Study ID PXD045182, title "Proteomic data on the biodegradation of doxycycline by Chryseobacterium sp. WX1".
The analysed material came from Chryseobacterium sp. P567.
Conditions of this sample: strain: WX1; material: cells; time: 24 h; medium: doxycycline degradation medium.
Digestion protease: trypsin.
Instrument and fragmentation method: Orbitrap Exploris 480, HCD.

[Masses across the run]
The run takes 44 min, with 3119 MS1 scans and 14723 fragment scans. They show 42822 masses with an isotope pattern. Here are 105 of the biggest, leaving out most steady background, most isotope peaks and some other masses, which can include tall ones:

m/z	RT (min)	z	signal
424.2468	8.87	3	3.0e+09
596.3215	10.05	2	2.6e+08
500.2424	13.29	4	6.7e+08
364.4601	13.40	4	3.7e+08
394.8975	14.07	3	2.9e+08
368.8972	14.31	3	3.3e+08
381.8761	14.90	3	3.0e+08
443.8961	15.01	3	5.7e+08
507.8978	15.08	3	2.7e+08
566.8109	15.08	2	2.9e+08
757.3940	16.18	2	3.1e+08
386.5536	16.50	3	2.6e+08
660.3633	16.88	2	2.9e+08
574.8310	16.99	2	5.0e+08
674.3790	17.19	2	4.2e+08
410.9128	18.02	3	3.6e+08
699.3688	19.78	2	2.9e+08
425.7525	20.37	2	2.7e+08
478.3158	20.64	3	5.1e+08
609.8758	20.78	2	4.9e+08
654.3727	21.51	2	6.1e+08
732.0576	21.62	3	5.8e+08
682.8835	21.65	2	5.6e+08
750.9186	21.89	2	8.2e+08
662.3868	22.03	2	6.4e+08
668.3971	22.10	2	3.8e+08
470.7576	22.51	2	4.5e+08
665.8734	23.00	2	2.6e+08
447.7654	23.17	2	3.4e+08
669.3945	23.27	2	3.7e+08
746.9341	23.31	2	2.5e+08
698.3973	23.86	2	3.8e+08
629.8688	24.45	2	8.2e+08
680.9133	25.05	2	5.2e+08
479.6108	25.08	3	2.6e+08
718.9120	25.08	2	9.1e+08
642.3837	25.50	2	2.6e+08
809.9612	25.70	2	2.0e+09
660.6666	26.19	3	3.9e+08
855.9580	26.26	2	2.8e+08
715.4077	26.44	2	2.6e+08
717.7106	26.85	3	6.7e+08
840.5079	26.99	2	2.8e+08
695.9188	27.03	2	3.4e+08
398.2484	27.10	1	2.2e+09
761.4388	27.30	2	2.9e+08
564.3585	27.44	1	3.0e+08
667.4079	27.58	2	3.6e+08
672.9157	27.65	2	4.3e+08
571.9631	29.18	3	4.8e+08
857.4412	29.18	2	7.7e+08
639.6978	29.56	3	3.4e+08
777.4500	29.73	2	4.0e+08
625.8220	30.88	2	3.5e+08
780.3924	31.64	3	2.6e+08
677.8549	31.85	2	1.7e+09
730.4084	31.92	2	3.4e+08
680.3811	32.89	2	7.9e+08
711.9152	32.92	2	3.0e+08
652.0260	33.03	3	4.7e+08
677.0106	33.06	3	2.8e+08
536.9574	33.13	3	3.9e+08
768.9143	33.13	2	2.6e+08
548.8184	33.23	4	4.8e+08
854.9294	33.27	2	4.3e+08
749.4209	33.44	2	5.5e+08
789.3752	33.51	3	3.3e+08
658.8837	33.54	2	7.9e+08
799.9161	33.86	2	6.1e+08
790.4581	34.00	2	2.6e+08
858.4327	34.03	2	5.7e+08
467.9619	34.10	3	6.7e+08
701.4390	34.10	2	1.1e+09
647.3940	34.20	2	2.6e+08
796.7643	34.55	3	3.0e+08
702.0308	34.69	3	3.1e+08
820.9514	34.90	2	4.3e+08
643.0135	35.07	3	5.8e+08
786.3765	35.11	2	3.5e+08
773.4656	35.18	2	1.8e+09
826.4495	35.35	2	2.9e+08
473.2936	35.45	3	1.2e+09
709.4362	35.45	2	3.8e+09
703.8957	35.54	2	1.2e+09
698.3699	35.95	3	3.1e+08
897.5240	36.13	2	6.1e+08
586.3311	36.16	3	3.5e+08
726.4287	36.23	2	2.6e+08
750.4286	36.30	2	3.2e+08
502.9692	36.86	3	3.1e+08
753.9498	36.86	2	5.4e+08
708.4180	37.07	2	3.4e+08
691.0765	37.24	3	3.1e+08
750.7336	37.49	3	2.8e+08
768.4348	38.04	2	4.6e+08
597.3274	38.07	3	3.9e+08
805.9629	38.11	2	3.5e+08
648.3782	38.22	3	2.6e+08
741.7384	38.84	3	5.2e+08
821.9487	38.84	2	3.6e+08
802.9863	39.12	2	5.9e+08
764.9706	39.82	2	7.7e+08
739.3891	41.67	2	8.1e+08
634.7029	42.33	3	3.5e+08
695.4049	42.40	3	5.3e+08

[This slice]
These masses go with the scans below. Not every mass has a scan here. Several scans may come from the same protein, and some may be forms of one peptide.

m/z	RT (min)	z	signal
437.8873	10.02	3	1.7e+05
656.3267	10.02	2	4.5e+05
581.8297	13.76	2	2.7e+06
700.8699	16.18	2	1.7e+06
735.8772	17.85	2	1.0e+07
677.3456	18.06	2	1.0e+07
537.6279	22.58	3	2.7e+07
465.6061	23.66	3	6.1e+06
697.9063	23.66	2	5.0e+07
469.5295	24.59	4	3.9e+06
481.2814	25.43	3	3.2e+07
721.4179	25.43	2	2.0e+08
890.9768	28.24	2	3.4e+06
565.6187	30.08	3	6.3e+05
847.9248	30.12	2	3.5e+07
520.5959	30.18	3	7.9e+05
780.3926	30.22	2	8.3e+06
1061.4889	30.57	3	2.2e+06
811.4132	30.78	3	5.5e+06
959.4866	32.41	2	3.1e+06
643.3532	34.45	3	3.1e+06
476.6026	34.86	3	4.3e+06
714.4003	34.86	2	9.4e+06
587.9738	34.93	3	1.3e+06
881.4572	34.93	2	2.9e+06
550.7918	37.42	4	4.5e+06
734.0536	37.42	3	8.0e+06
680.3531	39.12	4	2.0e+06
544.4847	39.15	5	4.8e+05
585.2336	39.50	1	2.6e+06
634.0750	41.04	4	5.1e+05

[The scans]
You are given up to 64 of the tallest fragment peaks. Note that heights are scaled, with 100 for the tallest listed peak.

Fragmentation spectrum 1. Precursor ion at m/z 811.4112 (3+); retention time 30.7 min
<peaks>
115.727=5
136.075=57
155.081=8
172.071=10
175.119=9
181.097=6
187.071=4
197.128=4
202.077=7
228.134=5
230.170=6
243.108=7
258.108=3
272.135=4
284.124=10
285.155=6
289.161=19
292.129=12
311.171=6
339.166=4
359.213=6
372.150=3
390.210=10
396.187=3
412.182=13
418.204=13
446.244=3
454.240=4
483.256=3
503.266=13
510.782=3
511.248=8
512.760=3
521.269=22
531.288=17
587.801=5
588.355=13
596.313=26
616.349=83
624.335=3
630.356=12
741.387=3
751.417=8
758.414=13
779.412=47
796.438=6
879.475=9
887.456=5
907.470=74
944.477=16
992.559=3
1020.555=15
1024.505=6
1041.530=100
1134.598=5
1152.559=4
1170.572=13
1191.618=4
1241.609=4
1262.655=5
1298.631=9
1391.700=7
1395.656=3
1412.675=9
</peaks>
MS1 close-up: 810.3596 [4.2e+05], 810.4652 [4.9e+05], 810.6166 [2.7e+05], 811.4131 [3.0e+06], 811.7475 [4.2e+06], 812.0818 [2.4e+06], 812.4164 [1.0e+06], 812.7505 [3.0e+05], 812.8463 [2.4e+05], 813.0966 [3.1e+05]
Peaks accounted for: 175.119 -> y1 +R; 289.161 -> y2 +N; 418.204 -> y3 +E; 531.288 -> y4 +I; 630.356 -> y5 +V; 758.414 -> y6 +Q; 887.456 -> y7 +E; 944.477 -> y8 +G; 1041.530 -> y9 +P; 521.269 -> y9++; 1170.572 -> y10 +E; 1241.609 -> y11 +A; 1298.631 -> y12 +G; 1412.675 -> y13 +N; 359.213 -> b1 +[TMT6plex]-E; 446.244 -> b2 +S; 503.266 -> b3 +G; 616.349 -> b4 +L; 779.412 -> b5 +Y; 907.470 -> b6 +Q; 1020.555 -> b7 +I; 1134.598 -> b8 +N; 1191.618 -> b9 +G; 1262.655 -> b10 +A; 1391.700 -> b11 +E; 272.135 -> y2-NH3; 741.387 -> y6-NH3; 1024.505 -> y9-NH3; 512.760 -> y9-NH3++; 1152.559 -> y10-H2O; 1395.656 -> y13-NH3; 588.355 -> a4; 751.417 -> a5; 879.475 -> a6; 992.559 -> a7; 155.081 -> int(PG); 172.071 -> int(NG); 187.071 -> int(GE); 228.134 -> int(IN); 243.108 -> int(NGA); 258.108 -> int(EQ); 284.124 -> int(EPG); 285.155 -> int(ING); 292.129 -> int(YQ); 372.150 -> int(NGAE); 412.182 -> int(PGEQ); 511.248 -> int(PGEQV); 624.335 -> int(PGEQVI); 136.075 -> imm. Y; 230.170 -> intact tag
Top hit: [TMT6plex]-ESGLYQINGAEPGEQVIENR [secure]

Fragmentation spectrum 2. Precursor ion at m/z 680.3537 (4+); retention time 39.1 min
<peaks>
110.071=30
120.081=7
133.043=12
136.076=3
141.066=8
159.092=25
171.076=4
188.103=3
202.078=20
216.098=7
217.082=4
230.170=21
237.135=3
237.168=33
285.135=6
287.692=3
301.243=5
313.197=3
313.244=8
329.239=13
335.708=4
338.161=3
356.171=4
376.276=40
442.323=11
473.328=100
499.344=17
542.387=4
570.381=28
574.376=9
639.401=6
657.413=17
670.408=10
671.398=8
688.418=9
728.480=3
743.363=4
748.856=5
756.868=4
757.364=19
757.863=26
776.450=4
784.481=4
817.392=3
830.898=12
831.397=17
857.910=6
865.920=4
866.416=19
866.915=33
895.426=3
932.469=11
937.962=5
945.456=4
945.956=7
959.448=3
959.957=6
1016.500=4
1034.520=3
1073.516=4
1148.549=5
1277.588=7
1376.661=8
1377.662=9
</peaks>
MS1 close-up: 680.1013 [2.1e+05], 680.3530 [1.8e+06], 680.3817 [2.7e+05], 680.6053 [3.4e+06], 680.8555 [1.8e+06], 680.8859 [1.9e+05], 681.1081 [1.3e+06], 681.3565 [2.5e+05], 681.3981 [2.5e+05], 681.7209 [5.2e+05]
Peaks accounted for: 376.276 -> y1 +K[TMT6plex]; 473.328 -> y2 +P; 237.168 -> y2++; 574.376 -> y3 +T; 287.692 -> y3++; 688.418 -> y4 +N; 329.239 -> b1 +[TMT6plex]-V; 442.323 -> b2 +I; 499.344 -> b3 +G; 570.381 -> b4 +A; 657.413 -> b5 +S; 932.469 -> b7 +C[Carbamidomethyl]D; 1148.549 -> b9 +TN[Deamidated]; 1277.588 -> b10 +E; 1376.661 -> b11 +V; 757.364 -> b12++ +H; 830.898 -> b13++ +F; 866.416 -> b14++ +A; 959.448 -> b15++ +W; 670.408 -> y4-H2O; 671.398 -> y4-NH3; 335.708 -> y4-H2O++; 784.481 -> y5-NH3; 639.401 -> b5-H2O; 748.856 -> b12-NH3++; 301.243 -> a1; 542.387 -> a4; 188.103 -> int(NT-CO); 216.098 -> int(NT); 217.082 -> int(DT); 237.135 -> int(VH); 285.135 -> int(HF); 356.171 -> int(HFA); 110.071 -> imm. H; 120.081 -> imm. F; 133.043 -> imm. C(cam); 159.092 -> imm. W; 230.170 -> intact tag; 757.863 -> b12++ M+1; 831.397 -> b13++ M+1; 866.915 -> b14++ M+1; 959.957 -> b15++ M+1; 1377.662 -> b11 M+1
Top hit: [TMT6plex]-VIGASC[Carbamidomethyl]DTN[Deamidated]EVHFAWLNTPK[TMT6plex] [probable]

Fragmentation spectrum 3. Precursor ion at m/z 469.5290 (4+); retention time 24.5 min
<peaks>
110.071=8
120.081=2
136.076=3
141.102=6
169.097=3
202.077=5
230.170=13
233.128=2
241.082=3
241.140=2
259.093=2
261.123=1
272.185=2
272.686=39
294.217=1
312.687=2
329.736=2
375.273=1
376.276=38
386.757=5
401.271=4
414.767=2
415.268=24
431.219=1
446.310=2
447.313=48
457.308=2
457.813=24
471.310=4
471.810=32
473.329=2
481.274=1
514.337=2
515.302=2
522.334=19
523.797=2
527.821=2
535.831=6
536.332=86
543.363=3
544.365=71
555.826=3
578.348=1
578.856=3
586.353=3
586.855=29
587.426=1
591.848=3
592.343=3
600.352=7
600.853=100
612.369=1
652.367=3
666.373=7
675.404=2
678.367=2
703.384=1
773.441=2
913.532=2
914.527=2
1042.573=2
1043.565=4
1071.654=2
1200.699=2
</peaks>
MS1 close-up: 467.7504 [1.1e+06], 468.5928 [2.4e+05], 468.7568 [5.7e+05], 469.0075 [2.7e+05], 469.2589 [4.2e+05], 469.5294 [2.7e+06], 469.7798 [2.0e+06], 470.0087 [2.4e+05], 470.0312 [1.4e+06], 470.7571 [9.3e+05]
Peaks accounted for: 376.276 -> y1 +K[TMT6plex]; 447.313 -> y2 +A; 544.365 -> y3 +P; 272.686 -> y3++; 675.404 -> y4 +M; 587.426 -> b1 +[TMT6plex]-K[TMT6plex]; 294.217 -> b1++; 329.736 -> b2++ +A; 386.757 -> b3++ +N; 415.268 -> b4++ +G; 471.810 -> b5++ +L; 1071.654 -> b6 +E; 536.332 -> b6++; 1200.699 -> b7 +E; 600.853 -> b7++; 666.373 -> b8++ +M; 527.821 -> b6-NH3++; 591.848 -> b7-H2O++; 592.343 -> b7-NH3++; 141.102 -> int(PA-CO); 169.097 -> int(PA); 241.082 -> int(EE-H2O); 259.093 -> int(EE); 230.170 -> intact tag
Top hit: [TMT6plex]-K[TMT6plex]ANGLEEMPAK[TMT6plex] [secure]

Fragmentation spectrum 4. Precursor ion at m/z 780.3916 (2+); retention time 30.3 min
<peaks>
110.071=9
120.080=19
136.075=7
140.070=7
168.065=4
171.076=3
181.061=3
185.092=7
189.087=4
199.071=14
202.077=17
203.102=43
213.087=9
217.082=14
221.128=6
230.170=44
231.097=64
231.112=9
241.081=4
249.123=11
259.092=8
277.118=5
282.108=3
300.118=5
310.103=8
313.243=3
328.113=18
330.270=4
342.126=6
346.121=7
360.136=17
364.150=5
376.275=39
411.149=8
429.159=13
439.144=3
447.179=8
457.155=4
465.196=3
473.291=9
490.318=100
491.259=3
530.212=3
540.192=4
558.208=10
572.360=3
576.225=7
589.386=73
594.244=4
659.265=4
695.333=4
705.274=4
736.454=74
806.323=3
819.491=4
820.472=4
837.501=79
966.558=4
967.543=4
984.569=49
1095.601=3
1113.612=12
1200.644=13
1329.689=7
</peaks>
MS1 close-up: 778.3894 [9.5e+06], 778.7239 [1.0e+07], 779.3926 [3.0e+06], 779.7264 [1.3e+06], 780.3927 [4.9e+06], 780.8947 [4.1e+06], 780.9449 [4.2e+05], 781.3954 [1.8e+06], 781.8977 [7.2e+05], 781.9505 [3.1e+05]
Peaks accounted for: 376.275 -> y1 +K[TMT6plex]; 490.318 -> y2 +N; 589.386 -> y3 +V; 736.454 -> y4 +F; 837.501 -> y5 +T; 984.569 -> y6 +F; 1113.612 -> y7 +E; 1200.644 -> y8 +S; 1329.689 -> y9 +E; 231.097 -> b2 +TE; 360.136 -> b3 +E; 473.291 -> y2-NH3; 572.360 -> y3-NH3; 819.491 -> y5-H2O; 820.472 -> y5-NH3; 966.558 -> y6-H2O; 967.543 -> y6-NH3; 1095.601 -> y7-H2O; 213.087 -> b2-H2O; 342.126 -> b3-H2O; 429.159 -> b4-H2O; 558.208 -> b5-H2O; 705.274 -> b6-H2O; 806.323 -> b7-H2O; 203.102 -> a2; 189.087 -> int(ES-CO); 199.071 -> int(ES-H2O); 217.082 -> int(ES); 221.128 -> int(FT-CO); 231.112 -> int(FT-H2O); 241.081 -> int(EE-H2O); 249.123 -> int(FT); 259.092 -> int(EE); 277.118 -> int(EF); 328.113 -> int(EES-H2O); 346.121 -> int(EES); 364.150 -> int(SEF); 465.196 -> int(SEFT); 120.080 -> imm. F; 230.170 -> intact tag
Top hit: TEESEFTFVNK[TMT6plex] [secure]

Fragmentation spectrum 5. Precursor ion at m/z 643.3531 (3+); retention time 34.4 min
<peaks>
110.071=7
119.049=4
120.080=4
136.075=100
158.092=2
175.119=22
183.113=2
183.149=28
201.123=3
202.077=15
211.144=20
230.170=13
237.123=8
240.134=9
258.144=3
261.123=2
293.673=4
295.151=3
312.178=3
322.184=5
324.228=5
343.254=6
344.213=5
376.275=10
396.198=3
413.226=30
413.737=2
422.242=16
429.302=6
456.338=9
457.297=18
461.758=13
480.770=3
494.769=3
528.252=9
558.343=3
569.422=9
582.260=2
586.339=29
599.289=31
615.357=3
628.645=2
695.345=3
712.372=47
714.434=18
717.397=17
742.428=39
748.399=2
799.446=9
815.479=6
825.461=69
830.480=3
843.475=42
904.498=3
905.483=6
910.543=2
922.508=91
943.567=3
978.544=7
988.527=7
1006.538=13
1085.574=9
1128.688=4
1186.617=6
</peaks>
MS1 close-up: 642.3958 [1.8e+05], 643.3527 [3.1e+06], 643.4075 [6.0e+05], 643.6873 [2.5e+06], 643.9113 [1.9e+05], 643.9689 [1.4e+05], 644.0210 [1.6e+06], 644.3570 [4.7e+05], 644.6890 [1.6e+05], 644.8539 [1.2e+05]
Peaks accounted for: 175.119 -> y1 +R; 312.178 -> y2 +H; 413.226 -> y3 +T; 528.252 -> y4 +D; 599.289 -> y5 +A; 712.372 -> y6 +L; 825.461 -> y7 +L; 922.508 -> y8 +P; 461.758 -> y8++; 1085.574 -> y9 +Y; 1186.617 -> y10 +T; 344.213 -> b2 +[TMT6plex]-GG; 457.297 -> b3 +I; 586.339 -> b4 +E; 742.428 -> b6 +GV; 843.475 -> b7 +T; 1006.538 -> b8 +Y; 158.092 -> y1-NH3; 295.151 -> y2-NH3; 396.198 -> y3-NH3; 582.260 -> y5-NH3; 695.345 -> y6-NH3; 904.498 -> y8-H2O; 905.483 -> y8-NH3; 988.527 -> b8-H2O; 429.302 -> a3; 558.343 -> a4; 714.434 -> a6; 815.479 -> a7; 978.544 -> a8; 183.113 -> int(VT-H2O); 183.149 -> int(PL-CO); 201.123 -> int(VT); 211.144 -> int(PL); 240.134 -> int(GVT-H2O); 258.144 -> int(GVT); 261.123 -> int(YP); 324.228 -> int(PLL); 110.071 -> imm. H; 136.075 -> imm. Y; 230.170 -> intact tag
Top hit: [TMT6plex]-GGIEGVTYPLLADTHR [secure]

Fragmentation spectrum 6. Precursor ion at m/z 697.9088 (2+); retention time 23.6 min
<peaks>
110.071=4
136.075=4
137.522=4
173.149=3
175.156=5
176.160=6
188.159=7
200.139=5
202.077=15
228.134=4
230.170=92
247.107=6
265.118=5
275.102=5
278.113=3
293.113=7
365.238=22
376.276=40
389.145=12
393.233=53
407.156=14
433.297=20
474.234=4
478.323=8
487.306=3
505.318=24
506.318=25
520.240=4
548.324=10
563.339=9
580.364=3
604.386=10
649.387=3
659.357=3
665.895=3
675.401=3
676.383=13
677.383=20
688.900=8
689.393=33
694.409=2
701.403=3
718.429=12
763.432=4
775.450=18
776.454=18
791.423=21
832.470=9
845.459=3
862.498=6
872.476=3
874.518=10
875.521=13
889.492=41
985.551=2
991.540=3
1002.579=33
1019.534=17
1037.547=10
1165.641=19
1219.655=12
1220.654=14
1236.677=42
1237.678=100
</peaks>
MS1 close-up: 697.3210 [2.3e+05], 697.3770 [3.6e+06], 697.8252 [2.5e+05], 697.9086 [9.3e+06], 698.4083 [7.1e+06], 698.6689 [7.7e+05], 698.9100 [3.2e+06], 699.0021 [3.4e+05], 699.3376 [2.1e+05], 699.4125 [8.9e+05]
Peaks accounted for: 376.276 -> y1 +K[TMT6plex]; 505.318 -> y2 +E; 604.386 -> y3 +V; 718.429 -> y4 +N; 832.470 -> y5 +N; 889.492 -> y6 +G; 1002.579 -> y7 +L; 393.233 -> b1 +[TMT6plex]-Y; 506.318 -> b2 +L; 563.339 -> b3 +G; 677.383 -> b4 +N; 791.423 -> b5 +N; 1019.534 -> b7 +VE; 487.306 -> y2-H2O; 701.403 -> y4-NH3; 985.551 -> y7-NH3; 872.476 -> b6-H2O; 365.238 -> a1; 478.323 -> a2; 649.387 -> a4; 763.432 -> a5; 991.540 -> a7; 688.900 -> precursor-H2O++; 689.393 -> precursor-NH3++; 136.075 -> imm. Y; 230.170 -> intact tag
Top hit: [TMT6plex]-YLGNNVEK[TMT6plex] [secure]

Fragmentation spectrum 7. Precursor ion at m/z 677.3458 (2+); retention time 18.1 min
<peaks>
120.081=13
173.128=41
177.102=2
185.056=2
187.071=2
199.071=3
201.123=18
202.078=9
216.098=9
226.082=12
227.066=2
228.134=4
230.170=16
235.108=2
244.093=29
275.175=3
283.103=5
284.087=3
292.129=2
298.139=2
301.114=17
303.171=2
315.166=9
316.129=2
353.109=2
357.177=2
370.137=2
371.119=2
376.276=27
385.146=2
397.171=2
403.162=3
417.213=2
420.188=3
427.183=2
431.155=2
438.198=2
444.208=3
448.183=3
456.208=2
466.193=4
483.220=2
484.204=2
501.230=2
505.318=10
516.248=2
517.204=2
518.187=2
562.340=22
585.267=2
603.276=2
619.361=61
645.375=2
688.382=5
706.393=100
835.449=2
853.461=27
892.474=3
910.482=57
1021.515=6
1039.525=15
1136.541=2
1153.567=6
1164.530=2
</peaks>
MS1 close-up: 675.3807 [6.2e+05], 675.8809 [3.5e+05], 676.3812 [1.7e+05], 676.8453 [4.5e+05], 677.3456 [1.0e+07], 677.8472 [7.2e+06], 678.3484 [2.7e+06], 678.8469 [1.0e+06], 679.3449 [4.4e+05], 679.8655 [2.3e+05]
Peaks accounted for: 376.276 -> y1 +K[TMT6plex]; 505.318 -> y2 +E; 562.340 -> y3 +G; 619.361 -> y4 +G; 706.393 -> y5 +S; 853.461 -> y6 +F; 910.482 -> y7 +G; 1039.525 -> y8 +E; 1153.567 -> y9 +N; 201.123 -> b2 +SL; 315.166 -> b3 +N; 444.208 -> b4 +E; 501.230 -> b5 +G; 688.382 -> y5-H2O; 835.449 -> y6-H2O; 892.474 -> y7-H2O; 1021.515 -> y8-H2O; 1136.541 -> y9-NH3; 298.139 -> b3-NH3; 427.183 -> b4-NH3; 483.220 -> b5-H2O; 484.204 -> b5-NH3; 173.128 -> a2; 187.071 -> int(EG); 216.098 -> int(NE-CO); 226.082 -> int(NE-H2O); 228.134 -> int(LN); 235.108 -> int(FS); 244.093 -> int(NE); 283.103 -> int(NEG-H2O); 292.129 -> int(GFS); 301.114 -> int(NEG); 357.177 -> int(LNE); 448.183 -> int(NEGF); 120.081 -> imm. F; 230.170 -> intact tag
Top hit: SLNEGFSGGEK[TMT6plex] [secure]

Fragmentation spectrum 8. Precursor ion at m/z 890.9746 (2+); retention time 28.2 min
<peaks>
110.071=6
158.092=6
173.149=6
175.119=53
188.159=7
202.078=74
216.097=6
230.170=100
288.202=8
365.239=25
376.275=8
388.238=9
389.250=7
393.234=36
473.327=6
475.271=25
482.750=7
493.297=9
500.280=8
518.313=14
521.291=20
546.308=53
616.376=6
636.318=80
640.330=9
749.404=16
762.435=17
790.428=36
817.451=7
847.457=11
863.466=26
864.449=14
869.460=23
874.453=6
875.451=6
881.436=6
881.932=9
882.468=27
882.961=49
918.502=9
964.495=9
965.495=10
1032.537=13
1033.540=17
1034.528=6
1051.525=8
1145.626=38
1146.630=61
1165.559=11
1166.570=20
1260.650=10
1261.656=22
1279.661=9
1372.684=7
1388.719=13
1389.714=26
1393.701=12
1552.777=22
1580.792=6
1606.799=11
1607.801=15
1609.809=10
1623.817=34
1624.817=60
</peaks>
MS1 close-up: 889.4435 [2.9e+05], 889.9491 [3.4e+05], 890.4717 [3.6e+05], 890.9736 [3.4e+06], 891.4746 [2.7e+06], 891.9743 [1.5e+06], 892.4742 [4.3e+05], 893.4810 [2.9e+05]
Peaks accounted for: 175.119 -> y1 +R; 288.202 -> y2 +I; 389.250 -> y3 +T; 616.376 -> y5 +LN; 817.451 -> y7 +SN; 918.502 -> y8 +T; 1032.537 -> y9 +N; 1145.626 -> y10 +L; 1260.650 -> y11 +D; 1388.719 -> y12 +Q; 393.234 -> b1 +[TMT6plex]-Y; 521.291 -> b2 +Q; 636.318 -> b3 +D; 749.404 -> b4 +L; 964.495 -> b6 +NT; 1051.525 -> b7 +S; 1165.559 -> b8 +N; 158.092 -> y1-NH3; 365.239 -> a1; 493.297 -> a2; 230.170 -> intact tag; 965.495 -> b6 M+1
Top hit: [TMT6plex]-YQDLNTSNLNTIR [secure]

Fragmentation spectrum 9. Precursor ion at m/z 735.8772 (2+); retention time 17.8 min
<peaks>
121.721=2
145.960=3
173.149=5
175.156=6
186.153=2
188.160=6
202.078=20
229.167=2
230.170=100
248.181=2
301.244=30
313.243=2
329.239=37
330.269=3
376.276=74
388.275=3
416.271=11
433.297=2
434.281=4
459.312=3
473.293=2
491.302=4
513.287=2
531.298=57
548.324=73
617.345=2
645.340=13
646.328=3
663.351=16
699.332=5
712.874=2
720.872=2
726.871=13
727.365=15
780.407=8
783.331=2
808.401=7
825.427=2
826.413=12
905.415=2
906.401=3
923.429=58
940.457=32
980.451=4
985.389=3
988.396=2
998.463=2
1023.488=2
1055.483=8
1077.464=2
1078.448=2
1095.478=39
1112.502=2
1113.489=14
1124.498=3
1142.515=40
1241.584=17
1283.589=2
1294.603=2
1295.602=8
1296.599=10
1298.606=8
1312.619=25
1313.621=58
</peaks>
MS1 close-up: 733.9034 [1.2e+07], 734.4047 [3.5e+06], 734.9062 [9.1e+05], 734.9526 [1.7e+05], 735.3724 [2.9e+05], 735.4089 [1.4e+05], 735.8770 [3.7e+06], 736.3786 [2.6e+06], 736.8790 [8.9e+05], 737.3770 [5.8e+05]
Peaks accounted for: 376.276 -> y1 +K[TMT6plex]; 491.302 -> y2 +D; 548.324 -> y3 +G; 663.351 -> y4 +D; 826.413 -> y5 +Y; 940.457 -> y6 +N; 1055.483 -> y7 +D; 1142.515 -> y8 +S; 329.239 -> b1 +[TMT6plex]-V; 416.271 -> b2 +S; 531.298 -> b3 +D; 645.340 -> b4 +N; 808.401 -> b5 +Y; 923.429 -> b6 +D; 980.451 -> b7 +G; 1095.478 -> b8 +D; 473.293 -> y2-H2O; 646.328 -> y4-NH3; 1124.498 -> y8-H2O; 513.287 -> b3-H2O; 905.415 -> b6-H2O; 906.401 -> b6-NH3; 1077.464 -> b8-H2O; 1078.448 -> b8-NH3; 301.244 -> a1; 388.275 -> a2; 617.345 -> a4; 780.407 -> a5; 726.871 -> precursor-H2O++; 727.365 -> precursor-NH3++; 230.170 -> intact tag
Top hit: [TMT6plex]-VSDNYDGDK[TMT6plex] [secure]

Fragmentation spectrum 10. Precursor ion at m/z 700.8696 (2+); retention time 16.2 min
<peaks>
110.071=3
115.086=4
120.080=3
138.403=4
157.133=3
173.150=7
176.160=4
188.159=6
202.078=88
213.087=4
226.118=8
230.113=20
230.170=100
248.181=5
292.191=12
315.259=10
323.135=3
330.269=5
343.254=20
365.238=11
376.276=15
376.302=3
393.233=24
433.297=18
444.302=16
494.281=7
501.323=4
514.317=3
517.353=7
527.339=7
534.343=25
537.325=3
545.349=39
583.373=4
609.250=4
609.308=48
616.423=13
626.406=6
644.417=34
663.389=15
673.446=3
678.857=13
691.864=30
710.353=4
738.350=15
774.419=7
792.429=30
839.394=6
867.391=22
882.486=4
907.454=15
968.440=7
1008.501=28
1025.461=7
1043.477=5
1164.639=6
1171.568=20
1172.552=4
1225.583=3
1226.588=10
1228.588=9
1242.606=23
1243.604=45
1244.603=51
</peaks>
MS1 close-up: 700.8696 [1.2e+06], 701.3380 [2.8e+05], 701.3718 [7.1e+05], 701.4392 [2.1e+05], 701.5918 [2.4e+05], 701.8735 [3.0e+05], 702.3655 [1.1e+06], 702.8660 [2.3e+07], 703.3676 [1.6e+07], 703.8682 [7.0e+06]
Peaks accounted for: 376.276 -> y1 +K[TMT6plex]; 433.297 -> y2 +G; 534.343 -> y3 +T; 663.389 -> y4 +E; 792.429 -> y5 +E; 907.454 -> y6 +D; 1008.501 -> y7 +T; 393.233 -> b1 +[TMT6plex]-Y; 494.281 -> b2 +T; 609.308 -> b3 +D; 738.350 -> b4 +E; 867.391 -> b5 +E; 968.440 -> b6 +T; 1025.461 -> b7 +G; 774.419 -> y5-H2O; 365.238 -> a1; 710.353 -> a4; 839.394 -> a5; 691.864 -> precursor-H2O++; 230.170 -> intact tag
Top hit: [TMT6plex]-YTDEETGK[TMT6plex] [secure]

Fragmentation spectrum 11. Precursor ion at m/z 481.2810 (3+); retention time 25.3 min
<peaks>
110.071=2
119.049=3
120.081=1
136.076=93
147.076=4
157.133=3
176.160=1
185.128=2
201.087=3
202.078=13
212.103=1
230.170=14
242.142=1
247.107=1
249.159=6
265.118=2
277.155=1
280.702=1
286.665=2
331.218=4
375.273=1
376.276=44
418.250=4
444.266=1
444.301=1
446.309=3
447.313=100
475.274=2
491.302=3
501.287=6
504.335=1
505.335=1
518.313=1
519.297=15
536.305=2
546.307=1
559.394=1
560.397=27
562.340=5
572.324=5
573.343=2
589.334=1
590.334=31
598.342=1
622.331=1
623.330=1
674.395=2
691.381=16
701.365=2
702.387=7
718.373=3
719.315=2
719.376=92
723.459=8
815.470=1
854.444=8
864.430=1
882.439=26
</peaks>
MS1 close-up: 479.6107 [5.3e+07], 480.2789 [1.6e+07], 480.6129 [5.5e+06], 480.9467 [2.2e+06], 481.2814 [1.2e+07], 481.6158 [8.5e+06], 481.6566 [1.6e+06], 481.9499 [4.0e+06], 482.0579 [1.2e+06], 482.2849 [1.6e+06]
Peaks accounted for: 376.276 -> y1 +K[TMT6plex]; 447.313 -> y2 +A; 560.397 -> y3 +L; 280.702 -> y3++; 723.459 -> y4 +Y; 331.218 -> b1 +[TMT6plex]-T; 418.250 -> b2 +S; 519.297 -> b3 +T; 590.334 -> b4 +A; 719.376 -> b5 +E; 882.439 -> b6 +Y; 501.287 -> b3-H2O; 572.324 -> b4-H2O; 701.365 -> b5-H2O; 864.430 -> b6-H2O; 491.302 -> a3; 562.340 -> a4; 691.381 -> a5; 854.444 -> a6; 475.274 -> precursor-H2O+++; 157.133 -> int(LA-CO); 185.128 -> int(LA); 201.087 -> int(AE); 249.159 -> int(YL-CO); 277.155 -> int(YL); 136.076 -> imm. Y; 230.170 -> intact tag
Top hit: [TMT6plex]-TSTAEYLAK[TMT6plex] [secure]

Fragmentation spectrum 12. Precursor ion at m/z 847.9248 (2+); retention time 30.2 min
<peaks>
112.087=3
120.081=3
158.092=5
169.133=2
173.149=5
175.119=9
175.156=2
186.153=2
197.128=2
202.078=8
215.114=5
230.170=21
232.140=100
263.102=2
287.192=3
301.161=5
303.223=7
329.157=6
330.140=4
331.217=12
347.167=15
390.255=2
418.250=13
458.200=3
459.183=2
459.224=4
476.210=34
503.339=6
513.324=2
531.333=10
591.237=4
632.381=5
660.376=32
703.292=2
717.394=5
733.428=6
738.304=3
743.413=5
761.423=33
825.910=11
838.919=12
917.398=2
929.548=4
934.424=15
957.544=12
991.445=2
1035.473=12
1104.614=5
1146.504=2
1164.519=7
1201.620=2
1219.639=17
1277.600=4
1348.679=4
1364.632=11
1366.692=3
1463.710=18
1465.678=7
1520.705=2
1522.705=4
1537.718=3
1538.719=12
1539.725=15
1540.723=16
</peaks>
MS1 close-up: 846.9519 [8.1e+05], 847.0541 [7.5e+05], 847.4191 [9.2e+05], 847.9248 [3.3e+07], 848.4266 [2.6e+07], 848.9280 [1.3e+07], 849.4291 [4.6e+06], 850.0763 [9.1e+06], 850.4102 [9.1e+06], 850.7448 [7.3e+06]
Peaks accounted for: 175.119 -> y1 +R; 232.140 -> y2 +G; 347.167 -> y3 +N[Deamidated]; 476.210 -> y4 +E; 591.237 -> y5 +D; 738.304 -> y6 +F; 934.424 -> y8 +PV; 1035.473 -> y9 +T; 1164.519 -> y10 +E; 1277.600 -> y11 +L; 1364.632 -> y12 +S; 331.217 -> b1 +[TMT6plex]-T; 418.250 -> b2 +S; 531.333 -> b3 +L; 660.376 -> b4 +E; 761.423 -> b5 +T; 957.544 -> b7 +PV; 1104.614 -> b8 +F; 1219.639 -> b9 +D; 1348.679 -> b10 +E; 1463.710 -> b11 +N[Deamidated]; 158.092 -> y1-NH3; 215.114 -> y2-NH3; 329.157 -> y3-H2O; 330.140 -> y3-NH3; 458.200 -> y4-H2O; 459.183 -> y4-NH3; 917.398 -> y8-NH3; 1146.504 -> y10-H2O; 513.324 -> b3-H2O; 743.413 -> b5-H2O; 1201.620 -> b9-H2O; 303.223 -> a1; 390.255 -> a2; 503.339 -> a3; 632.381 -> a4; 733.428 -> a5; 929.548 -> a7; 838.919 -> precursor-H2O++; 169.133 -> int(PV-CO); 197.128 -> int(PV); 263.102 -> int(FD); 459.224 -> int(PVFD); 703.292 -> int(PVFDEN[Deamidated]); 112.087 -> imm. R-NH3; 120.081 -> imm. F; 230.170 -> intact tag
Top hit: [TMT6plex]-TSLETPVFDEN[Deamidated]GR [secure]

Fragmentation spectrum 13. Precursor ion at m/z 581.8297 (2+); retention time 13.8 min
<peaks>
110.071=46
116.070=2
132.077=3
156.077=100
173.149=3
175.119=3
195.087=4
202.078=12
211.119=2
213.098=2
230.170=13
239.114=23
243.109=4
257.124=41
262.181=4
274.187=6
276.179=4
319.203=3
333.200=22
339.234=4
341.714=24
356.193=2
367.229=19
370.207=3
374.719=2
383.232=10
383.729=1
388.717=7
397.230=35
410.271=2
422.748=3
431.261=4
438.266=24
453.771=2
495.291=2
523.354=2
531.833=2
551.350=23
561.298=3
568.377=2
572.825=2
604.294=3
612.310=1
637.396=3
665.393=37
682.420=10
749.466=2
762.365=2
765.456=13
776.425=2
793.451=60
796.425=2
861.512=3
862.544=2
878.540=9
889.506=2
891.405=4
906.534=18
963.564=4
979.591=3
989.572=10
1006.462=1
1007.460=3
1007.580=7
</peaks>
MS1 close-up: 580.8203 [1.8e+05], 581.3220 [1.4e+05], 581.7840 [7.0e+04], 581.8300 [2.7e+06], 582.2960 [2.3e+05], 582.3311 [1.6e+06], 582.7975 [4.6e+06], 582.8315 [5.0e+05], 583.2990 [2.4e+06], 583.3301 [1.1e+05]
Peaks accounted for: 156.077 -> y1 +H; 257.124 -> y2 +T; 370.207 -> y3 +I; 612.310 -> y5 +NQ; 796.425 -> y7 +AL; 367.229 -> b1 +[TMT6plex]-H; 438.266 -> b2 +A; 551.350 -> b3 +L; 665.393 -> b4 +N; 333.200 -> b4++; 793.451 -> b5 +Q; 397.230 -> b5++; 906.534 -> b6 +I; 453.771 -> b6++; 1007.580 -> b7 +T; 239.114 -> y2-H2O; 776.425 -> b5-NH3; 388.717 -> b5-NH3++; 889.506 -> b6-NH3; 989.572 -> b7-H2O; 495.291 -> b7-H2O++; 339.234 -> a1; 410.271 -> a2; 523.354 -> a3; 637.396 -> a4; 765.456 -> a5; 878.540 -> a6; 979.591 -> a7; 572.825 -> precursor-H2O++; 243.109 -> int(NQ); 356.193 -> int(LNQ); 110.071 -> imm. H; 230.170 -> intact tag
Top hit: [TMT6plex]-HALNQITH [secure]

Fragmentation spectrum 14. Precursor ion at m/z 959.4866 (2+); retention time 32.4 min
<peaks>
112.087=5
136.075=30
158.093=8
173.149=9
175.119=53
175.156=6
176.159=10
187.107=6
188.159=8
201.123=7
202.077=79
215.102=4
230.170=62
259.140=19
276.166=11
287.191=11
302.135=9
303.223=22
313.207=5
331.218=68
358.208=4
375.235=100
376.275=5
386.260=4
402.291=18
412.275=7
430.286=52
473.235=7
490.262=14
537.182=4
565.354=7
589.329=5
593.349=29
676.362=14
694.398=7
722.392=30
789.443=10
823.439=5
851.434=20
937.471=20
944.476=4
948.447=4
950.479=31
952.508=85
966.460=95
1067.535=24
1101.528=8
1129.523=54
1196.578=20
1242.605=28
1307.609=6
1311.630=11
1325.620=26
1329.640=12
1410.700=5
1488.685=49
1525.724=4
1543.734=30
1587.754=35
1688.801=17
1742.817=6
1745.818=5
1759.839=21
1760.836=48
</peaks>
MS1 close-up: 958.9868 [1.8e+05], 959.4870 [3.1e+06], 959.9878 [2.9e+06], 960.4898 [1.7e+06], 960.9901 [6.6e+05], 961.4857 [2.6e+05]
Peaks accounted for: 175.119 -> y1 +R; 276.166 -> y2 +T; 375.235 -> y3 +V; 490.262 -> y4 +D; 589.329 -> y5 +V; 676.362 -> y6 +S; 789.443 -> y7 +I; 952.508 -> y8 +Y; 1067.535 -> y9 +D; 1196.578 -> y10 +E; 1325.620 -> y11 +E; 1488.685 -> y12 +Y; 1587.754 -> y13 +V; 331.218 -> b1 +[TMT6plex]-T; 430.286 -> b2 +V; 593.349 -> b3 +Y; 722.392 -> b4 +E; 851.434 -> b5 +E; 966.460 -> b6 +D; 1129.523 -> b7 +Y; 1242.605 -> b8 +I; 1329.640 -> b9 +S; 1543.734 -> b11 +VD; 158.093 -> y1-NH3; 259.140 -> y2-NH3; 358.208 -> y3-NH3; 473.235 -> y4-NH3; 1307.609 -> y11-H2O; 412.275 -> b2-H2O; 948.447 -> b6-H2O; 1311.630 -> b9-H2O; 1410.700 -> b10-H2O; 1525.724 -> b11-H2O; 303.223 -> a1; 402.291 -> a2; 565.354 -> a3; 694.398 -> a4; 823.439 -> a5; 1101.528 -> a7; 950.479 -> precursor-H2O++; 187.107 -> int(SV); 201.123 -> int(IS); 215.102 -> int(VD); 302.135 -> int(SVD); 537.182 -> int(YEED); 112.087 -> imm. R-NH3; 136.075 -> imm. Y; 230.170 -> intact tag
Top hit: [TMT6plex]-TVYEEDYISVDVTR [secure]

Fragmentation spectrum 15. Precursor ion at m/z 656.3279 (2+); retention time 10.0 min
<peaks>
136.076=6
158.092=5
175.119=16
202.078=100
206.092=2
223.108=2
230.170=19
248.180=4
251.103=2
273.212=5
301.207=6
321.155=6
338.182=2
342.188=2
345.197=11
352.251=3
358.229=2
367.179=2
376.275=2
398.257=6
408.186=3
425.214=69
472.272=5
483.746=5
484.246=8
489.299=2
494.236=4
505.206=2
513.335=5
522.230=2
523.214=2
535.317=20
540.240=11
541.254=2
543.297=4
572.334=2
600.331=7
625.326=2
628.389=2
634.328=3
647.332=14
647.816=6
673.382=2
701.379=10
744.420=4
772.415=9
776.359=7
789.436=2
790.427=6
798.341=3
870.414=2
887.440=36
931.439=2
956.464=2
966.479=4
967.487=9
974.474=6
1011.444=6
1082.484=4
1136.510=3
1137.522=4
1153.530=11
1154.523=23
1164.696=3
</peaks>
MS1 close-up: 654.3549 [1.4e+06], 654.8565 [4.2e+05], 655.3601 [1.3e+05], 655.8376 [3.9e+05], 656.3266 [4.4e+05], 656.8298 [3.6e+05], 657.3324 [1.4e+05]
Peaks accounted for: 175.119 -> y1 +R; 338.182 -> y2 +Y; 425.214 -> y3 +S; 540.240 -> y4 +N[Deamidated]; 1011.444 -> y9; 301.207 -> b1 +[TMT6plex]-A; 358.229 -> b2 +G; 472.272 -> b3 +N; 600.331 -> b4 +Q; 701.379 -> b5 +T; 772.415 -> b6 +A; 887.440 -> b7 +N[Deamidated]; 974.474 -> b8 +S; 158.092 -> y1-NH3; 321.155 -> y2-NH3; 408.186 -> y3-NH3; 522.230 -> y4-H2O; 523.214 -> y4-NH3; 870.414 -> b7-NH3; 956.464 -> b8-H2O; 273.212 -> a1; 572.334 -> a4; 673.382 -> a5; 744.420 -> a6; 647.816 -> precursor-NH3++; 223.108 -> int(SY-CO); 251.103 -> int(SY); 136.076 -> imm. Y; 230.170 -> intact tag
Top hit: [TMT6plex]-AGNQTAN[Deamidated]SYR [secure]

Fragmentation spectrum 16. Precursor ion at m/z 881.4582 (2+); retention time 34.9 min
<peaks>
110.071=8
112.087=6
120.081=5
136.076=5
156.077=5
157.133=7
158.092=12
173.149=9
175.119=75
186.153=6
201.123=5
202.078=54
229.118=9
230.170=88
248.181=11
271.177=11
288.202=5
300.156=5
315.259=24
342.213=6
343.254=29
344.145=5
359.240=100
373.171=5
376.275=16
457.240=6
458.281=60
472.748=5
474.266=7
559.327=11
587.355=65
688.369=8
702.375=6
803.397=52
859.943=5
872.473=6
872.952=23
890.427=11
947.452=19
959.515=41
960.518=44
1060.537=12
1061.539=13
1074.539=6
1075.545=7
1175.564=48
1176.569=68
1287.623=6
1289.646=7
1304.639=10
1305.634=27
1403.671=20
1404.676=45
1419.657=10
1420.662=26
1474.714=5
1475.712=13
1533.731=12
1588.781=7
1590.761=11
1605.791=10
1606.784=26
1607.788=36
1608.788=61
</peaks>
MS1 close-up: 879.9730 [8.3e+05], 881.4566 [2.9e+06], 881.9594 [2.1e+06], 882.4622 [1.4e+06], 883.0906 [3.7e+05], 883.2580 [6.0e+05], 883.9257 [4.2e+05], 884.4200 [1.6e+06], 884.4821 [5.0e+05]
Peaks accounted for: 175.119 -> y1 +R; 288.202 -> y2 +L; 359.240 -> y3 +A; 474.266 -> y4 +D; 587.355 -> y5 +I; 702.375 -> y6 +D; 959.515 -> y9 +SGL; 1074.539 -> y10 +D; 1304.639 -> y12 +ET; 1419.657 -> y13 +D; 343.254 -> b1 +[TMT6plex]-L; 458.281 -> b2 +D; 688.369 -> b4 +ET; 803.397 -> b5 +D; 890.427 -> b6 +S; 947.452 -> b7 +G; 1060.537 -> b8 +L; 1175.564 -> b9 +D; 1403.671 -> b11 +ID; 1474.714 -> b12 +A; 158.092 -> y1-NH3; 271.177 -> y2-NH3; 342.213 -> y3-NH3; 457.240 -> y4-NH3; 315.259 -> a1; 559.327 -> a3; 201.123 -> int(LD-CO); 229.118 -> int(LD); 300.156 -> int(IDA); 344.145 -> int(DID); 373.171 -> int(DSGL); 112.087 -> imm. R-NH3; 230.170 -> intact tag; 960.518 -> y9 M+1; 1061.539 -> b8 M+1; 1075.545 -> y10 M+1; 1176.569 -> b9 M+1
Top hit: [TMT6plex]-LDETDSGLDIDALR [secure]

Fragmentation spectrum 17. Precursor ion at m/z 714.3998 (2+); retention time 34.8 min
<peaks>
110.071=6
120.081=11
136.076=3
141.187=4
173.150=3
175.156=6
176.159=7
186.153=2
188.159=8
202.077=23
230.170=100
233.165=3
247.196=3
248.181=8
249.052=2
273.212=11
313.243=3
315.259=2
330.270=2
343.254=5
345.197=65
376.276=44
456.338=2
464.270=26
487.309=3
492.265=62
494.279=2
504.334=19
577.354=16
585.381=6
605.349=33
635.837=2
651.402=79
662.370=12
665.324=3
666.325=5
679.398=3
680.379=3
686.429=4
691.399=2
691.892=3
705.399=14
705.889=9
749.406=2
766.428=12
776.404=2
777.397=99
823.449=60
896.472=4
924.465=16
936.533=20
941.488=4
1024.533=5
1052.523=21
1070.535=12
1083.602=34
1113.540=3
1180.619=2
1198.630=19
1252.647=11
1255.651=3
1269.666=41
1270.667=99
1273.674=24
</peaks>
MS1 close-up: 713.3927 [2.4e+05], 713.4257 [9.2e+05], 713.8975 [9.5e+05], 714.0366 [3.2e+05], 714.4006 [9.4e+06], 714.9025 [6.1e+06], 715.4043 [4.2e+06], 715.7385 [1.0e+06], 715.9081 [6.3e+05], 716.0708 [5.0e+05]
Peaks accounted for: 376.276 -> y1 +K[TMT6plex]; 504.334 -> y2 +Q; 651.402 -> y3 +F; 766.428 -> y4 +D; 823.449 -> y5 +G; 936.533 -> y6 +I; 1083.602 -> y7 +F; 345.197 -> b1 +[TMT6plex]-D; 492.265 -> b2 +F; 605.349 -> b3 +I; 662.370 -> b4 +G; 777.397 -> b5 +D; 924.465 -> b6 +F; 1052.523 -> b7 +Q; 487.309 -> y2-NH3; 749.406 -> y4-NH3; 464.270 -> a2; 577.354 -> a3; 896.472 -> a6; 1024.533 -> a7; 705.399 -> precursor-H2O++; 705.889 -> precursor-NH3++; 120.081 -> imm. F; 230.170 -> intact tag
Top hit: [TMT6plex]-DFIGDFQK[TMT6plex] [secure]

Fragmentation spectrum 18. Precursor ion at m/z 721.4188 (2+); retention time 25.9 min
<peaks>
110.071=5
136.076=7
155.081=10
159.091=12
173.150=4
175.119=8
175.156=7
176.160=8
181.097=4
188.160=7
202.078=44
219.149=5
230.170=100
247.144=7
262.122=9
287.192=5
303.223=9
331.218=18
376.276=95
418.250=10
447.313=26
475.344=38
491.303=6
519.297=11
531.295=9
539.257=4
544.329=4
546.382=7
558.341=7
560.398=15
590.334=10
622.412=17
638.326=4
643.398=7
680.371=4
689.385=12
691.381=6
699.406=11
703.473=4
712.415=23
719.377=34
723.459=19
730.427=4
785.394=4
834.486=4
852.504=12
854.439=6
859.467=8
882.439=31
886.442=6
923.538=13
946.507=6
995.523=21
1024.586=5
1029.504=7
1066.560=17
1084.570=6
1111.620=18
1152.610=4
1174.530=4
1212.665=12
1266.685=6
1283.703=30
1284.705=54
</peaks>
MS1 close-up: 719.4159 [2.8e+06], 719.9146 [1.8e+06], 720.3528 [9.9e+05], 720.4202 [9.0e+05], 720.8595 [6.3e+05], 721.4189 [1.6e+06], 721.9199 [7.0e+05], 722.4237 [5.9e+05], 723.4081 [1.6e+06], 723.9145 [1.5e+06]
The same neutral mass as scan 11, in a different charge state. The peaks in common include scan 11's b3, b4, b5, b6, y1, y2, y3 and y4.
Peaks accounted for: 376.276 -> y1 +K[TMT6plex]; 447.313 -> y2 +A; 560.398 -> y3 +L; 723.459 -> y4 +Y; 852.504 -> y5 +E; 923.538 -> y6 +A; 1024.586 -> y7 +T; 1111.620 -> y8 +S; 331.218 -> b1 +[TMT6plex]-T; 418.250 -> b2 +S; 519.297 -> b3 +T; 590.334 -> b4 +A; 719.377 -> b5 +E; 882.439 -> b6 +Y; 995.523 -> b7 +L; 1066.560 -> b8 +A; 834.486 -> y5-H2O; 303.223 -> a1; 491.303 -> a3; 691.381 -> a5; 712.415 -> precursor-H2O++; 136.076 -> imm. Y; 230.170 -> intact tag
Top hit: [TMT6plex]-TSTAEYLAK[TMT6plex] [secure]

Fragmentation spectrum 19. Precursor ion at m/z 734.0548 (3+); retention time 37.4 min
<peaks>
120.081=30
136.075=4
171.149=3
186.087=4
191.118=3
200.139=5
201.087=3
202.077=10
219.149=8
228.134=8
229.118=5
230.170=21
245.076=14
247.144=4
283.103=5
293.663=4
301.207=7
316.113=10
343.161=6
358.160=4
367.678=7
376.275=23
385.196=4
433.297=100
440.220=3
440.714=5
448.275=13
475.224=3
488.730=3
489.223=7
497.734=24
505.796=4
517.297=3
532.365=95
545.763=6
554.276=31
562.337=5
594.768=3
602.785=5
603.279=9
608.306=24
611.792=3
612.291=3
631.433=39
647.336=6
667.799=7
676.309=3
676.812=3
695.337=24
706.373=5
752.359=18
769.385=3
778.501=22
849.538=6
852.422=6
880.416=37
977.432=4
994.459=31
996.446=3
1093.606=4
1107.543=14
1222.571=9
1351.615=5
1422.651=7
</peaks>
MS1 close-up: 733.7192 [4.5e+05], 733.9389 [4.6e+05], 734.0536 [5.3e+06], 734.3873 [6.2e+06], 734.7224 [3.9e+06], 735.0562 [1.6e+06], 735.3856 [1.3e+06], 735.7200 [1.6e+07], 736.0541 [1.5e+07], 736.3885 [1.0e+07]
Peaks accounted for: 376.275 -> y1 +K[TMT6plex]; 433.297 -> y2 +G; 532.365 -> y3 +V; 631.433 -> y4 +V; 778.501 -> y5 +F; 849.538 -> y6 +A; 1093.606 -> y8 +DE; 301.207 -> b1 +[TMT6plex]-A; 448.275 -> b2 +F; 608.306 -> b3 +C[Carbamidomethyl]; 695.337 -> b4 +S; 752.359 -> b5 +G; 880.416 -> b6 +Q; 994.459 -> b7 +N; 1107.543 -> b8 +L; 1222.571 -> b9 +D; 1351.615 -> b10 +E; 1422.651 -> b11 +A; 977.432 -> b7-NH3; 852.422 -> a6; 186.087 -> int(GQ); 200.139 -> int(NL-CO); 201.087 -> int(EA); 219.149 -> int(FV-CO); 228.134 -> int(NL); 229.118 -> int(LD); 245.076 -> int(DE); 247.144 -> int(FV); 316.113 -> int(DEA); 343.161 -> int(NLD); 358.160 -> int(LDE); 120.081 -> imm. F; 230.170 -> intact tag
Top hit: [TMT6plex]-AFC[Carbamidomethyl]SGQNLDEAFVVGK[TMT6plex] [secure]

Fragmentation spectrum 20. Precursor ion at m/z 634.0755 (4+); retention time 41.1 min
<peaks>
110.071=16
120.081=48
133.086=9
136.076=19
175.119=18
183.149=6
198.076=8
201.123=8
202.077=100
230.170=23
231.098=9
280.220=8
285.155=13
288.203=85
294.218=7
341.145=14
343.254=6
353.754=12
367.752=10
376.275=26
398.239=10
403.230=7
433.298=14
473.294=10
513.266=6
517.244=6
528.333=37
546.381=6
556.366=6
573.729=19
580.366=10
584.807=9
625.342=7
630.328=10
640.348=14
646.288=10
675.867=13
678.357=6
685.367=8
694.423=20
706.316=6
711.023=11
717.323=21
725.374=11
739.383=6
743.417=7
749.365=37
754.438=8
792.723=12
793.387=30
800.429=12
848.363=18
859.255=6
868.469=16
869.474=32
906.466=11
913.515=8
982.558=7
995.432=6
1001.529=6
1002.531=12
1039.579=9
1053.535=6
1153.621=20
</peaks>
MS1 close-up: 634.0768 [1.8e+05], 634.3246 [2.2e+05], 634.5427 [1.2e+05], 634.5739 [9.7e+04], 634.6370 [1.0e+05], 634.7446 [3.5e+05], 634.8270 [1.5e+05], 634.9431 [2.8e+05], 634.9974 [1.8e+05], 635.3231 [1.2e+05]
Peaks accounted for: 175.119 -> y1 +R; 288.203 -> y2 +L; 403.230 -> y3 +D; 706.316 -> y6 +MGD; 573.729 -> y10++; 294.218 -> b1++ +[TMT6plex]-K[TMT6plex]; 367.752 -> b2++ +F; 473.294 -> b4++ +PN; 580.366 -> b6++ +LT; 694.423 -> b8++ +ID; 120.081 -> imm. F; 230.170 -> intact tag
Top hit: [TMT6plex]-K[TMT6plex]FPNLTIDAMSEMGDDLR, carrying a sodium ion in place of a proton (+21.982 Da) at an undetermined site [probable]

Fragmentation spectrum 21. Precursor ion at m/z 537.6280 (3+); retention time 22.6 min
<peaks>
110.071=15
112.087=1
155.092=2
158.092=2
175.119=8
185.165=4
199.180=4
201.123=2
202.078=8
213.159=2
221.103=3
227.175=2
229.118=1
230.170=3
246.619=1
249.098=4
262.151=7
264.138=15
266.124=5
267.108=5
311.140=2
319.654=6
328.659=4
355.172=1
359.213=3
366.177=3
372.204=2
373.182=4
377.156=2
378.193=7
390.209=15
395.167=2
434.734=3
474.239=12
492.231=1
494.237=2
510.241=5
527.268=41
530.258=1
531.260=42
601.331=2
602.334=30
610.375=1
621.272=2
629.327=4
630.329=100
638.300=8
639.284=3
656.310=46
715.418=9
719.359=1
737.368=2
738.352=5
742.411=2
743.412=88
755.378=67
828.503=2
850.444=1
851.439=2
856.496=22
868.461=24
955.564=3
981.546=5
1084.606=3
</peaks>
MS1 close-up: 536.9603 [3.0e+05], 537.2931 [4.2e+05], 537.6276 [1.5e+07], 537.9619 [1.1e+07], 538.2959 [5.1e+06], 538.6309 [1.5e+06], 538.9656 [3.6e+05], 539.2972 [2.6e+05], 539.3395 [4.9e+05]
Peaks accounted for: 175.119 -> y1 +R; 262.151 -> y2 +S; 390.209 -> y3 +Q; 527.268 -> y4 +H; 264.138 -> y4++; 656.310 -> y5 +E; 328.659 -> y5++; 755.378 -> y6 +V; 378.193 -> y6++; 868.461 -> y7 +I; 434.734 -> y7++; 981.546 -> y8 +L; 359.213 -> b1 +[TMT6plex]-E; 474.239 -> b2 +N[Deamidated]; 531.260 -> b3 +G; 630.329 -> b4 +V; 743.412 -> b5 +L; 856.496 -> b6 +I; 955.564 -> b7 +V; 1084.606 -> b8 +E; 158.092 -> y1-NH3; 373.182 -> y3-NH3; 510.241 -> y4-NH3; 638.300 -> y5-H2O; 639.284 -> y5-NH3; 319.654 -> y5-H2O++; 737.368 -> y6-H2O; 738.352 -> y6-NH3; 850.444 -> y7-H2O; 851.439 -> y7-NH3; 602.334 -> b9-H2O++; 715.418 -> a5; 828.503 -> a6; 185.165 -> int(VL-CO); 199.180 -> int(LI-CO); 201.123 -> int(VE-CO); 213.159 -> int(VL); 227.175 -> int(LI); 229.118 -> int(VE); 249.098 -> int(EH-H2O); 266.124 -> int(HQ); 267.108 -> int(EH); 366.177 -> int(VEH); 377.156 -> int(EHQ-H2O); 395.167 -> int(EHQ); 494.237 -> int(VEHQ); 110.071 -> imm. H; 112.087 -> imm. R-NH3; 230.170 -> intact tag
Top hit: [TMT6plex]-EN[Deamidated]GVLIVEHQSR [secure]

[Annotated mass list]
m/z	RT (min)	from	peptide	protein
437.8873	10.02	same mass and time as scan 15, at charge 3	[TMT6plex]-AGNQTAN[Deamidated]SYR	mltG
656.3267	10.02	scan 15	[TMT6plex]-AGNQTAN[Deamidated]SYR	mltG
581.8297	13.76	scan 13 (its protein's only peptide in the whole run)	[TMT6plex]-HALNQITH	Damage-inducible protein DinB (A0AAD1DW87) (rests on one peptide)
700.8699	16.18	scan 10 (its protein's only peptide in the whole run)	[TMT6plex]-YTDEETGK[TMT6plex]	YARHG domain-containing protein (A0A411DRY2) (rests on one peptide)
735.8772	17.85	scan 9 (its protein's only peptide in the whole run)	[TMT6plex]-VSDNYDGDK[TMT6plex]	TerC/Alx family metal homeostasis membrane protein (A0A0N0IUY4) (rests on one peptide)
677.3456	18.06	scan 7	SLNEGFSGGEK[TMT6plex]	sufC
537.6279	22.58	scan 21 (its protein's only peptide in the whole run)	[TMT6plex]-EN[Deamidated]GVLIVEHQSR	rsmD (rests on one peptide)
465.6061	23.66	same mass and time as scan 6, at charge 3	[TMT6plex]-YLGNNVEK[TMT6plex]	mltG
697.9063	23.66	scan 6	[TMT6plex]-YLGNNVEK[TMT6plex]	mltG
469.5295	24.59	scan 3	[TMT6plex]-K[TMT6plex]ANGLEEMPAK[TMT6plex]	sufC
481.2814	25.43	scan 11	[TMT6plex]-TSTAEYLAK[TMT6plex]	Thioredoxin peroxidase (A0A1Z3VZB8)
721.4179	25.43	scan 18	[TMT6plex]-TSTAEYLAK[TMT6plex]	Thioredoxin peroxidase (A0A1Z3VZB8)
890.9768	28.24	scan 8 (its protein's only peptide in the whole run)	[TMT6plex]-YQDLNTSNLNTIR	Uncharacterized protein (A0A411DM96) (rests on one peptide)
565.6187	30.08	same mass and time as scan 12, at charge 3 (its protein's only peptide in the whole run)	[TMT6plex]-TSLETPVFDEN[Deamidated]GR	NAD-dependent epimerase/dehydratase family protein (A0A411DPS9) (rests on one peptide)
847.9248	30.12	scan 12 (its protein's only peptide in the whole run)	[TMT6plex]-TSLETPVFDEN[Deamidated]GR	NAD-dependent epimerase/dehydratase family protein (A0A411DPS9) (rests on one peptide)
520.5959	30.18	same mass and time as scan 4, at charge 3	TEESEFTFVNK[TMT6plex]	ftsZ
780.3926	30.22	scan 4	TEESEFTFVNK[TMT6plex]	ftsZ
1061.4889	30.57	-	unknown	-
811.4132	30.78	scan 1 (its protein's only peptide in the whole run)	[TMT6plex]-ESGLYQINGAEPGEQVIENR	ABC transporter permease (A0A1Z3W3Y0) (rests on one peptide)
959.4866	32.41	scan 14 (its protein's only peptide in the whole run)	[TMT6plex]-TVYEEDYISVDVTR	PspC domain-containing protein (A0AAD0YTD3) (rests on one peptide)
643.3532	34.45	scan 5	[TMT6plex]-GGIEGVTYPLLADTHR	Thioredoxin peroxidase (A0A1Z3VZB8)
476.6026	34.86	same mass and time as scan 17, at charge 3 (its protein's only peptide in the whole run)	[TMT6plex]-DFIGDFQK[TMT6plex]	DUF4268 domain-containing protein (A0A411DLP9) (rests on one peptide)
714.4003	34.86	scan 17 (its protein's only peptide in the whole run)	[TMT6plex]-DFIGDFQK[TMT6plex]	DUF4268 domain-containing protein (A0A411DLP9) (rests on one peptide)
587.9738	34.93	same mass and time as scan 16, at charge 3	[TMT6plex]-LDETDSGLDIDALR	sufC
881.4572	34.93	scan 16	[TMT6plex]-LDETDSGLDIDALR	sufC
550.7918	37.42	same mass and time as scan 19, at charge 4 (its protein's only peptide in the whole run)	[TMT6plex]-AFC[Carbamidomethyl]SGQNLDEAFVVGK[TMT6plex]	Enoyl-CoA hydratase (A0A411DSP0) (rests on one peptide)
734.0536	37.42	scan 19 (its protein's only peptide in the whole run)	[TMT6plex]-AFC[Carbamidomethyl]SGQNLDEAFVVGK[TMT6plex]	Enoyl-CoA hydratase (A0A411DSP0) (rests on one peptide)
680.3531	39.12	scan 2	[TMT6plex]-VIGASC[Carbamidomethyl]DTN[Deamidated]EVHFAWLNTPK[TMT6plex]	Thioredoxin peroxidase (A0A1Z3VZB8)
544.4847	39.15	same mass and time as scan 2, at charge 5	[TMT6plex]-VIGASC[Carbamidomethyl]DTN[Deamidated]EVHFAWLNTPK[TMT6plex]	Thioredoxin peroxidase (A0A1Z3VZB8)
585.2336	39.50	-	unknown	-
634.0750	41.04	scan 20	[TMT6plex]-K[TMT6plex]FPNLTIDAMSEMGDDLR plus a sodium ion in place of a proton (+21.982 Da), site not determined	Thioredoxin peroxidase (A0A1Z3VZB8)

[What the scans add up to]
- Scans 2, 5, 11, 18 and 20: 4 peptides of Thioredoxin peroxidase (EG352_01650, A0A1Z3VZB8, Chryseobacterium indologenes). These scans cover residues 7-24, 72-91, 94-109 and 201-209 of its 210 residues.
- Scans 3, 7 and 16: 3 peptides of Fe-S cluster assembly ATPase SufC (sufC, A0A411DRM2, Chryseobacterium indologenes). These scans cover residues 109-119, 142-152 and 170-183 of its 247 residues.
- Scans 6 and 15: 2 peptides of Endolytic murein transglycosylase (mltG, A0A411DM23, Chryseobacterium indologenes). These scans cover residues 27-34 and 98-107 of its 341 residues.